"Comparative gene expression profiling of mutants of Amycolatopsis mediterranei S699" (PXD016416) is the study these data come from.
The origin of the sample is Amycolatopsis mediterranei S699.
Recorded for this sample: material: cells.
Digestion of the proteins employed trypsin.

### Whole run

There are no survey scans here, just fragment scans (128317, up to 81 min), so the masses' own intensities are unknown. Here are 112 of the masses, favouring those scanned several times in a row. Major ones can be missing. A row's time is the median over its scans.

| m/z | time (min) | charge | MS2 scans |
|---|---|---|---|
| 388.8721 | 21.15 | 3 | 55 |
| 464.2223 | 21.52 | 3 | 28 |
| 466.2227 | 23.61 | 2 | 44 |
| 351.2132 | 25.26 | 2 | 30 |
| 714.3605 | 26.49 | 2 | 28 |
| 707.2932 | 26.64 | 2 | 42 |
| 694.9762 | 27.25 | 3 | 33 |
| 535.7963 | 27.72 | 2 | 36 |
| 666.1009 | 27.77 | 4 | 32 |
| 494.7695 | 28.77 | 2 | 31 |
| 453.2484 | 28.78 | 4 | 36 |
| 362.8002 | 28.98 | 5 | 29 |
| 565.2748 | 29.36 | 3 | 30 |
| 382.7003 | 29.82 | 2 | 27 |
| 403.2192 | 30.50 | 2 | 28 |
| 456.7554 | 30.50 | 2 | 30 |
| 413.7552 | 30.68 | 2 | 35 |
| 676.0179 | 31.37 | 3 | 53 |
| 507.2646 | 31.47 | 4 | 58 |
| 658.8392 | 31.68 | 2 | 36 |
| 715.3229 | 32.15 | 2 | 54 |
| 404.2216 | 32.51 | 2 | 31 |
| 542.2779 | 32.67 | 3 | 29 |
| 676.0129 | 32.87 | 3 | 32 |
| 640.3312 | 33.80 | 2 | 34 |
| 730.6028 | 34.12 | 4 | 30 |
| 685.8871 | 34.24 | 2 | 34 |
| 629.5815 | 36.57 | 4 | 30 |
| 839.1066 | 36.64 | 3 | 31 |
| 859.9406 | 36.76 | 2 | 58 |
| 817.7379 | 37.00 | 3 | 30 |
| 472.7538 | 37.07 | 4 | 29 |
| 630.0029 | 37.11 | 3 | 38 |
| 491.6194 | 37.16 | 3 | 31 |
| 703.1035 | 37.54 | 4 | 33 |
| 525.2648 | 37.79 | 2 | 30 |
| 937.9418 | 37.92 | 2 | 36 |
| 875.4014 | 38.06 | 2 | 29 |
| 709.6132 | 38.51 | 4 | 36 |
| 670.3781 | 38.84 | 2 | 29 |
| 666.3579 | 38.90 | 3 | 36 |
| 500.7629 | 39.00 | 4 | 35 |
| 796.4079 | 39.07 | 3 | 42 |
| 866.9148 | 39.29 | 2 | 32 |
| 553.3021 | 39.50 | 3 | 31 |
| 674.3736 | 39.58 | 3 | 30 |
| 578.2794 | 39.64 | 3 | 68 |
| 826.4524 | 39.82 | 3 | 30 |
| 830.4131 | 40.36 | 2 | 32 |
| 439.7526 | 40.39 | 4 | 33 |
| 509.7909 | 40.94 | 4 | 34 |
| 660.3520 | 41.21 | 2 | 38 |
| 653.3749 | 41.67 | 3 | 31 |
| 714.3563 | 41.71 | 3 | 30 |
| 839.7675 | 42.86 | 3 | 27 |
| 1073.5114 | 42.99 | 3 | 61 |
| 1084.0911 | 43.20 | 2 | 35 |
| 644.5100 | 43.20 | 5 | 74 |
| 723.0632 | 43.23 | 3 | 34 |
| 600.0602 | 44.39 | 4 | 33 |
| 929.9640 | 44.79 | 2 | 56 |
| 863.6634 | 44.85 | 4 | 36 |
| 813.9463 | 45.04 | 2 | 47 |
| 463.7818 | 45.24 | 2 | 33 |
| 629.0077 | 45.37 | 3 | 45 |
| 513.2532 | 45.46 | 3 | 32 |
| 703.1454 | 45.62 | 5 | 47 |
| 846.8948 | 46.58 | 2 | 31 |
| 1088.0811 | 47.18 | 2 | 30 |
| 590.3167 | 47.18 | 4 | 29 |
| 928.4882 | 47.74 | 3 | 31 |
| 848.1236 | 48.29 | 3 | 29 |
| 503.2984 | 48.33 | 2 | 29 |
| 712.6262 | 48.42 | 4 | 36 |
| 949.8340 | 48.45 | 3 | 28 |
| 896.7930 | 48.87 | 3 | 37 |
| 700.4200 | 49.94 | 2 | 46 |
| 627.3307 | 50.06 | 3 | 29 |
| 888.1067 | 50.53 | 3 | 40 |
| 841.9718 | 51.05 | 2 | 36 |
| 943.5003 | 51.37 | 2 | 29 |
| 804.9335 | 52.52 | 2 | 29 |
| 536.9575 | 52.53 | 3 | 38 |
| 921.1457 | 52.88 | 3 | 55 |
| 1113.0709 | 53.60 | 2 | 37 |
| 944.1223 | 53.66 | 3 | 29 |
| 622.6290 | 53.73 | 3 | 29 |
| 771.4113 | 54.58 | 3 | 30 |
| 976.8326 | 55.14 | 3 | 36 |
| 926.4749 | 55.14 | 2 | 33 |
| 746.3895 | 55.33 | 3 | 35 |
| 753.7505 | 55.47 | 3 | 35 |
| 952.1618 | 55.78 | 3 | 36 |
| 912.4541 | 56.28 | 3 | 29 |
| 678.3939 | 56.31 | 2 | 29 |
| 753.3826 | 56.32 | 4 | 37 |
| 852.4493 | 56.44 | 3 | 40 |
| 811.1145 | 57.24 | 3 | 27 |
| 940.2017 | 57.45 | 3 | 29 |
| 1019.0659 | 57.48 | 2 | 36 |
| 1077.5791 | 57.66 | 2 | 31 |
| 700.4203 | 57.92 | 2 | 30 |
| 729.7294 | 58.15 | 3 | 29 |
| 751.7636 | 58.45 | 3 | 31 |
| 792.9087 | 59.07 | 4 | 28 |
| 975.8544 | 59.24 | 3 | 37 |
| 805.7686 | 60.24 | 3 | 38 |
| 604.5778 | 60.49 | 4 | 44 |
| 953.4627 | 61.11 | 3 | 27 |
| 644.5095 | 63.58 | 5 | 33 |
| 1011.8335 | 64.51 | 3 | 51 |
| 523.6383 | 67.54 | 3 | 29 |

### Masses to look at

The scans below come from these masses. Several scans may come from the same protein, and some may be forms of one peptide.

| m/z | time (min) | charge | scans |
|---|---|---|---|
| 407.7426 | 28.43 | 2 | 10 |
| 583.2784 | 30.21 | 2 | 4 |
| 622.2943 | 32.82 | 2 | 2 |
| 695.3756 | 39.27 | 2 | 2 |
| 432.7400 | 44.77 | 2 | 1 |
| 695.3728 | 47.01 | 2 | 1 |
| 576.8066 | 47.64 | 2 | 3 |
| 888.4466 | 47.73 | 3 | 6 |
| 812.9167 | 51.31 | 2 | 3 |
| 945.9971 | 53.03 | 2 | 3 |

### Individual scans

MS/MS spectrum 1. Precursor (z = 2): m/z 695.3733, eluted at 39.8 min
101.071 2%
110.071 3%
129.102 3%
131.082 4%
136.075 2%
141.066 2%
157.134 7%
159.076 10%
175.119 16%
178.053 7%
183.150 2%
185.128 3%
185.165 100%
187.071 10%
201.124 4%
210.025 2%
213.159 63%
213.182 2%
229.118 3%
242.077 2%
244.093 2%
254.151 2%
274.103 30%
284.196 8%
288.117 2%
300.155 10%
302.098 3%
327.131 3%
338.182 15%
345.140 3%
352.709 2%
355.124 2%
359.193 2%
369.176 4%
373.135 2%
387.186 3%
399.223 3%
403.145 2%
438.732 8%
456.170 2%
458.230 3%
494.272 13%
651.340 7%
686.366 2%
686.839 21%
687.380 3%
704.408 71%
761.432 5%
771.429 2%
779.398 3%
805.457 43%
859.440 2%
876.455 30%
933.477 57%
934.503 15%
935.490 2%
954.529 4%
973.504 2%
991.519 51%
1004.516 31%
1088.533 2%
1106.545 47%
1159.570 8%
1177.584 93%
Fragment ions: 185.165 -> a_2; 1177.584 -> y_11; 704.408 -> y_6; 213.159 -> b_2; 991.519 -> y_9; 1106.545 -> y_10; 805.457 -> y_7; 175.119 -> y_1; 934.503 -> y_8; 338.182 -> y_2; 494.272 -> y_4; 187.071 -> int AD; 300.155 -> int LAD; 284.196 -> b_3; 1159.570 -> y_11-H2O; 157.134 -> int LA-CO; 302.098 -> int DGE; 399.223 -> b_4; 687.380 -> y_6-NH3; 185.128 -> int LA; 935.490 -> b_10-H2O; 352.709 -> y_6(2+); 1088.533 -> y_10-H2O; 973.504 -> y_9-H2O; 686.366 -> parent-H2O(2+); 288.117 -> int GET; 136.075 -> Y immonium; 244.093 -> int ADG; 373.135 -> int ADGE; 403.145 -> int DGET
Assignment: VLADGETPIGVYR (confidence 0.99)
From: Anthranilate synthase component 1 (trpE, A0A9R0NUE7)
Probable co-eluting peptide: SADLAGPGAFETVR (2+, m/z 695.85): 159.076 -> b_2; 274.103 -> b_3; 387.186 -> b_4; 651.340 -> y_5; 779.398 -> y_7; 876.455 -> y_8; 933.477 -> y_9; 1004.516 -> y_10

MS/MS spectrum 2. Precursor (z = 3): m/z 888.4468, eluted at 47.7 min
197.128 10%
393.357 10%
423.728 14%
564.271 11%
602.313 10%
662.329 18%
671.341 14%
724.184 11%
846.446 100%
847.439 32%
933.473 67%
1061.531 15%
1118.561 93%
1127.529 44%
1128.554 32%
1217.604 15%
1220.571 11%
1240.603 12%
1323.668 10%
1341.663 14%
Fragment ions: no assignments
Assignment: no peptide assigned

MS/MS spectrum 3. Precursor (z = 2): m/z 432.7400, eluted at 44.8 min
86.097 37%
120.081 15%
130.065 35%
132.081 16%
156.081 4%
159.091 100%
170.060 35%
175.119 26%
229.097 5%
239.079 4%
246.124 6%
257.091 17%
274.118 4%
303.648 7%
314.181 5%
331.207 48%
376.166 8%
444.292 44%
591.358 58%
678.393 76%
Fragment ions: 159.091 -> W immonium; 678.393 -> y_6; 591.358 -> y_5; 331.207 -> y_3; 444.292 -> y_4; 86.097 -> L/I immonium; 175.119 -> y_1; 120.081 -> F immonium; 246.124 -> a_2; 314.181 -> y_3-NH3; 274.118 -> b_2
Assignment: WSFIGVR (confidence 0.99)
From: Anthranilate synthase component 1 (trpE, A0A9R0NUE7)

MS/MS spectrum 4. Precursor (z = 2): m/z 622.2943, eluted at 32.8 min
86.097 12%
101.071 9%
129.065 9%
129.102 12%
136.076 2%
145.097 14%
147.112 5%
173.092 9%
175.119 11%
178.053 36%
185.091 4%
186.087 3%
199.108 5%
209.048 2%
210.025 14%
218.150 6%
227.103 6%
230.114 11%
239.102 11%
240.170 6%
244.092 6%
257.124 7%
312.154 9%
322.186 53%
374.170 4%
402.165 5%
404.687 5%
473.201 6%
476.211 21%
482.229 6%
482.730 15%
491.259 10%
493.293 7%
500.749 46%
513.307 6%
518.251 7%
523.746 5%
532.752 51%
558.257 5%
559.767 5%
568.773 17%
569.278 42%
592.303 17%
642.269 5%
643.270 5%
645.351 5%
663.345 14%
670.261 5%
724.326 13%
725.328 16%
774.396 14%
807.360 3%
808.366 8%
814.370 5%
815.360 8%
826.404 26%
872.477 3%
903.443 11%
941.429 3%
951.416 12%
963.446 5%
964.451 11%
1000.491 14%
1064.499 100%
Fragment ions: 500.749 -> y_9(2+); 1000.491 -> y_9; 774.396 -> y_7; 129.102 -> y_1-H2O; 86.097 -> L/I immonium; 903.443 -> y_8; 101.071 -> a_2; 129.065 -> b_2; 218.150 -> y_2; 513.307 -> y_5-NH3; 244.092 -> b_3; 147.112 -> y_1; 558.257 -> y_10(2+); 645.351 -> y_6
Assignment: GADPEEDAQLAK (confidence 0.99)
From: Anthranilate synthase component 1 (trpE, A0A9R0NUE7)

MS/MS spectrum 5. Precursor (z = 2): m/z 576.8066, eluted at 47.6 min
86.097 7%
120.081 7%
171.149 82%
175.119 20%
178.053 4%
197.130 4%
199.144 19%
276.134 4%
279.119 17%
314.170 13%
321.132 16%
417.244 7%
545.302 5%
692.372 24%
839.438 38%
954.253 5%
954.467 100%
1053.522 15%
Fragment ions: 954.467 -> y_7; 171.149 -> a_2; 839.438 -> y_6; 692.372 -> y_5; 175.119 -> y_1; 199.144 -> b_2; 1053.522 -> y_8; 314.170 -> b_3; 120.081 -> F immonium; 417.244 -> y_3; 86.097 -> L/I immonium; 545.302 -> y_4; 276.134 -> int FQ
Assignment: VVDFFQIER (confidence 0.99)
From: Anthranilate synthase component 1 (trpE, A0A9R0NUE7)

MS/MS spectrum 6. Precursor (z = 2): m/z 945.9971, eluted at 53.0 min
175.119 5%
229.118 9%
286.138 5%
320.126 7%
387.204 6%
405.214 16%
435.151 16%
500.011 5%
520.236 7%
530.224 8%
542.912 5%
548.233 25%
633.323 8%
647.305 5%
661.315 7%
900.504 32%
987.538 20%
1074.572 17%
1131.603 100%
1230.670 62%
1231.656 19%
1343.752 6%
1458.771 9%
Fragment ions: 1131.603 -> y_11; 1230.670 -> y_12; 900.504 -> y_8; 548.233 -> b_5; 987.538 -> y_9; 1074.572 -> y_10; 435.151 -> int DGFD; 1458.771 -> y_14; 229.118 -> b_2; 530.224 -> b_5-H2O; 633.323 -> a_6; 661.315 -> b_6; 520.236 -> a_5; 1343.752 -> y_13; 286.138 -> b_3; 175.119 -> y_1
Assignment: LDGFDIVGSSPESLVTVR (confidence 0.99)
From: Anthranilate synthase component 1 (trpE, A0A9R0NUE7)

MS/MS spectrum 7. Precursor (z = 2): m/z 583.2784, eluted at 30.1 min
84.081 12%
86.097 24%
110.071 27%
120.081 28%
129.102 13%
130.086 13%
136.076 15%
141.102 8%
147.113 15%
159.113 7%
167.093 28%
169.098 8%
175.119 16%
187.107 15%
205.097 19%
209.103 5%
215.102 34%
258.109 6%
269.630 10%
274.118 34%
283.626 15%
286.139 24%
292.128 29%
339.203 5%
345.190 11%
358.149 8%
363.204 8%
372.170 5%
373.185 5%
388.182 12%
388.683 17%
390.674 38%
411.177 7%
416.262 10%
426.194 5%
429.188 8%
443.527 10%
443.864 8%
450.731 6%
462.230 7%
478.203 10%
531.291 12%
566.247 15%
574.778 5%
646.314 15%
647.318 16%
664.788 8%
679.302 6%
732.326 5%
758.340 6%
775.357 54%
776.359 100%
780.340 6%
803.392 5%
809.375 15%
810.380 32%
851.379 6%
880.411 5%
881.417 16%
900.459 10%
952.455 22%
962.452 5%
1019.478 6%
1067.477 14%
Fragment ions: 215.102 -> b_2; 286.139 -> b_3; 175.119 -> y_1; 136.076 -> Y immonium; 187.107 -> a_2; 646.314 -> y_6; 809.375 -> y_7; 531.291 -> y_5; 416.262 -> y_4; 880.411 -> y_8
Assignment: VDAAYDDAVAR (confidence 0.98)
From: Anthranilate synthase component 1 (trpE, A0A9R0NUE7)

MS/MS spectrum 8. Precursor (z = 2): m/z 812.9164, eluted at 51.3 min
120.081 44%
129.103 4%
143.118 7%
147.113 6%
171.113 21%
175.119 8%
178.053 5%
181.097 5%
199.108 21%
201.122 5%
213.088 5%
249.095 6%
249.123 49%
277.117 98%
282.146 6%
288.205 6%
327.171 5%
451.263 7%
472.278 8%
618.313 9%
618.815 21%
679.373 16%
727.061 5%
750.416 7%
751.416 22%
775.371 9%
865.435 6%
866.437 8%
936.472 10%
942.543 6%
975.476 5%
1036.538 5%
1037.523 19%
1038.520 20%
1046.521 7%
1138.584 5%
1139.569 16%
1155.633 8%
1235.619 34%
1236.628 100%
Fragment ions: 277.117 -> b_2; 249.123 -> a_2; 120.081 -> F immonium; 1235.619 -> y_11; 199.108 -> int PT; 171.113 -> int PT-CO; 1038.520 -> y_9 13C; 1037.523 -> y_9; 679.373 -> y_5; 936.472 -> y_8; 618.313 -> y_11(2+); 175.119 -> y_1; 451.263 -> y_3; 750.416 -> y_6; 865.435 -> y_7; 181.097 -> int PT-H2O
Assignment: FEIPTTADAIDIYR (confidence 0.99)
From: Anthranilate synthase component 1 (trpE, A0A9R0NUE7)

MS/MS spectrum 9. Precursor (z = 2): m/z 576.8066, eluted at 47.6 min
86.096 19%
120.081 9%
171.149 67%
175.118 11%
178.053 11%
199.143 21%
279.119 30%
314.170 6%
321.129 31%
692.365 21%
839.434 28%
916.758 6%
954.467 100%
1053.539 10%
The same precursor as scan 5 and at about the same time. The peaks in common include scan 5's b_2, b_3, y_1, y_5, y_6, y_7 and y_8.
Fragment ions: 954.467 -> y_7; 171.149 -> a_2; 839.434 -> y_6; 692.365 -> y_5; 199.143 -> b_2; 86.096 -> L/I immonium; 175.118 -> y_1; 1053.539 -> y_8; 120.081 -> F immonium; 314.170 -> b_3
Assignment: VVDFFQIER (confidence 0.99)
From: Anthranilate synthase component 1 (trpE, A0A9R0NUE7)

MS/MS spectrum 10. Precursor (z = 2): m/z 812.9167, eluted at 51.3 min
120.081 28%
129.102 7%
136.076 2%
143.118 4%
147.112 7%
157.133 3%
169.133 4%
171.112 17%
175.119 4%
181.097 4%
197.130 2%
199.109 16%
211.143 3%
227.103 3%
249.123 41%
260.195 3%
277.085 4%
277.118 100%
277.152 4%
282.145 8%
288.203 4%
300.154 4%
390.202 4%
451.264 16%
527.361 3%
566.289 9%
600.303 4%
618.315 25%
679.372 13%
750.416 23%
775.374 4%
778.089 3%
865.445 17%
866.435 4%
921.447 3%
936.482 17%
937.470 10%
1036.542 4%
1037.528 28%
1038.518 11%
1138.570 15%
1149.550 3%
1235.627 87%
The same precursor as scan 8 and at about the same time. The peaks in common include that scan's y_3, y_5, y_6, y_7, y_8, y_9, y_11 and y_11(2+).
Fragment ions: 277.118 -> b_2; 1235.627 -> y_11; 249.123 -> a_2; 1037.528 -> y_9; 120.081 -> F immonium; 618.315 -> y_11(2+); 750.416 -> y_6; 171.112 -> int PT-CO; 865.445 -> y_7; 936.482 -> y_8; 199.109 -> int PT; 451.264 -> y_3; 1138.570 -> y_10; 679.372 -> y_5; 566.289 -> y_4; 282.145 -> int PTT-H2O; 181.097 -> int PT-H2O; 175.119 -> y_1; 277.152 -> int IY; 390.202 -> b_3; 300.154 -> int PTT; 211.143 -> int IP; 136.076 -> Y immonium
Assignment: FEIPTTADAIDIYR (confidence 0.99)
From: Anthranilate synthase component 1 (trpE, A0A9R0NUE7)

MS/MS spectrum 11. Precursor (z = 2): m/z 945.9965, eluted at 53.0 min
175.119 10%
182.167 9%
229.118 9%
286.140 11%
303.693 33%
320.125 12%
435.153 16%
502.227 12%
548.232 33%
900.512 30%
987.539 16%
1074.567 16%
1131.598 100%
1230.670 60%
The same precursor as scan 6 and at about the same time. The peaks in common include scan 6's b_3, b_5, y_1, y_8, y_9, y_10, y_11 and y_12.
Fragment ions: 1131.598 -> y_11; 1230.670 -> y_12; 548.232 -> b_5; 900.512 -> y_8; 987.539 -> y_9; 1074.567 -> y_10; 435.153 -> int DGFD; 320.125 -> int DGF; 286.140 -> b_3; 175.119 -> y_1; 229.118 -> b_2
Assignment: LDGFDIVGSSPESLVTVR (confidence 0.99)
From: Anthranilate synthase component 1 (trpE, A0A9R0NUE7)

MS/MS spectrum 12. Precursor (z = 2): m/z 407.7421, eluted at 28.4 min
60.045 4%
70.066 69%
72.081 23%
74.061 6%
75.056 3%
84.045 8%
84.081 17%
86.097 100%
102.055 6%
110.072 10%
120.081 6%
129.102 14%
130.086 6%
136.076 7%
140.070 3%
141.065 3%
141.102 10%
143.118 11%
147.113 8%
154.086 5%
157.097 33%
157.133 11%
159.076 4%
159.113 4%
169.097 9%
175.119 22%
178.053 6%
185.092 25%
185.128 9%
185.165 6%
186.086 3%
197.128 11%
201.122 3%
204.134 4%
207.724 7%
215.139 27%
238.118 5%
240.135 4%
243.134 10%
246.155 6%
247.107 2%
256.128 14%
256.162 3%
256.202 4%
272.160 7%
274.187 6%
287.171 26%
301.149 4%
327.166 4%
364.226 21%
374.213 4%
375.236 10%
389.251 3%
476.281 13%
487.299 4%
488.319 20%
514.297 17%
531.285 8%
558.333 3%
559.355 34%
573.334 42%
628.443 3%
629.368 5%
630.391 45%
Fragment ions: 86.097 -> L/I immonium; 70.066 -> P immonium; 630.391 -> y_6; 559.355 -> y_5; 157.097 -> a_2; 215.139 -> int LT; 185.092 -> b_2; 72.081 -> V immonium; 175.119 -> y_1; 364.226 -> y_7(2+); 488.319 -> y_4; 256.128 -> b_3; 157.133 -> int AL-CO; 197.128 -> int LT-H2O; 375.236 -> y_3; 141.102 -> int PA-CO; 169.097 -> int PA; 185.128 -> int AL; 74.061 -> T immonium; 274.187 -> y_2; 238.118 -> b_3-H2O; 240.135 -> int PAA; 60.045 -> a_1; 327.166 -> b_4; 201.122 -> int TV
Assignment: SPAALTVR (confidence 0.99)
From: Anthranilate synthase component 1 (trpE, A0A9R0NUE7)

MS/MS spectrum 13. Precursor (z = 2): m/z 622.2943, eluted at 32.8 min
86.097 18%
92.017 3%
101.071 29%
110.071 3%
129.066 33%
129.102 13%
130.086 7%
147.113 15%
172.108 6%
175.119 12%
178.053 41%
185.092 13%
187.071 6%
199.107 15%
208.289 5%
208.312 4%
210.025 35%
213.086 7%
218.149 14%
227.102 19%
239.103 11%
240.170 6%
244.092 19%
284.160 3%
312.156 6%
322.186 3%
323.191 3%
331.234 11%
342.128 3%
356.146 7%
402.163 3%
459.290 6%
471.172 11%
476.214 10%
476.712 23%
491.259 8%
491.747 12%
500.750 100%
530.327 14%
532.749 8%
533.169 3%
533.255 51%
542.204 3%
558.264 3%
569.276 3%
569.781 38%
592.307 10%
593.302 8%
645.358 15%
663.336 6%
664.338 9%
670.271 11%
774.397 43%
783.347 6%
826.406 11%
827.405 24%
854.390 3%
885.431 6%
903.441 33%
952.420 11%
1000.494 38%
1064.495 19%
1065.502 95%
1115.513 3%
The same precursor as scan 4 and at about the same time. The peaks in common include scan 4's y_1, y_2, y_6, y_7, y_8, y_9, y_9(2+) and y_10(2+).
Fragment ions: 500.750 -> y_9(2+); 774.397 -> y_7; 1000.494 -> y_9; 129.066 -> b_2; 903.441 -> y_8; 101.071 -> a_2; 244.092 -> b_3; 227.102 -> int PE; 86.097 -> L/I immonium; 147.113 -> y_1; 199.107 -> int PE-CO; 645.358 -> y_6; 218.149 -> y_2; 530.327 -> y_5; 129.102 -> y_1-H2O; 185.092 -> int DP-CO; 491.747 -> y_9-H2O(2+); 670.271 -> int PEEDAQ; 471.172 -> int DPEE; 331.234 -> y_3; 213.086 -> int DP; 356.146 -> int PEE; 130.086 -> y_1-NH3; 459.290 -> y_4; 885.431 -> y_8-H2O; 187.071 -> int AD; 342.128 -> int DPE; 1115.513 -> y_10; 558.264 -> y_10(2+)
Assignment: GADPEEDAQLAK (confidence 0.99)
From: Anthranilate synthase component 1 (trpE, A0A9R0NUE7)

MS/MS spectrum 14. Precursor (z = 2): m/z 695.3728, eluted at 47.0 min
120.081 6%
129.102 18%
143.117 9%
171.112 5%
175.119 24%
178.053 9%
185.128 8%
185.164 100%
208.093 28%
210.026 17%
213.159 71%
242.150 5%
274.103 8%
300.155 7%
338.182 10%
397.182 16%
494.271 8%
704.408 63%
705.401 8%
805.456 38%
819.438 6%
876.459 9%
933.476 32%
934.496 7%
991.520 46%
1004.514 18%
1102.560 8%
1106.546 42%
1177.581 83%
Same precursor as scan 1, but 7 min later. Shared peaks include scan 1's y_2, y_4, y_6, y_7, y_8, y_9, y_10 and y_11.
Fragment ions: 185.164 -> a_2; 1177.581 -> y_11; 213.159 -> b_2; 704.408 -> y_6; 991.520 -> y_9; 1106.546 -> y_10; 805.456 -> y_7; 175.119 -> y_1; 338.182 -> y_2; 143.117 -> int IG-CO; 494.271 -> y_4; 185.128 -> int LA; 934.496 -> y_8; 300.155 -> int LAD; 171.112 -> int IG
Assignment: VLADGETPIGVYR (confidence 0.99)
From: Anthranilate synthase component 1 (trpE, A0A9R0NUE7)
Probable co-eluting peptide: SADLAGPGAFETVR (2+, m/z 695.85): 274.103 -> b_3; 876.459 -> y_8; 933.476 -> y_9; 1004.514 -> y_10

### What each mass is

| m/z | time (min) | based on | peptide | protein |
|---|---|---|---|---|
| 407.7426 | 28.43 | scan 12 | SPAALTVR | trpE |
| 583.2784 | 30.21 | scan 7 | VDAAYDDAVAR | trpE |
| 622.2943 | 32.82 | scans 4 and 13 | GADPEEDAQLAK | trpE |
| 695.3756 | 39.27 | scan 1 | VLADGETPIGVYR | trpE |
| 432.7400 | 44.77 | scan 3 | WSFIGVR | trpE |
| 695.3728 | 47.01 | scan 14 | VLADGETPIGVYR | trpE |
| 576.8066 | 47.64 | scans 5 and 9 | VVDFFQIER | trpE |
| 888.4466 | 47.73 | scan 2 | unassigned | - |
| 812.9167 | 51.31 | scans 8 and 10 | FEIPTTADAIDIYR | trpE |
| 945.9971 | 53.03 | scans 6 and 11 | LDGFDIVGSSPESLVTVR | trpE |

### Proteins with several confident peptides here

- Scans 1, 3, 4, 5, 6, 7, 8, 9, 10, 11, 12, 13 and 14: 8 peptides of Anthranilate synthase component 1 (trpE, A0A9R0NUE7). These scans cover residues 37-49, 73-87, 195-205, 265-278, 294-311, 327-338 and 372-380 of its 519 residues.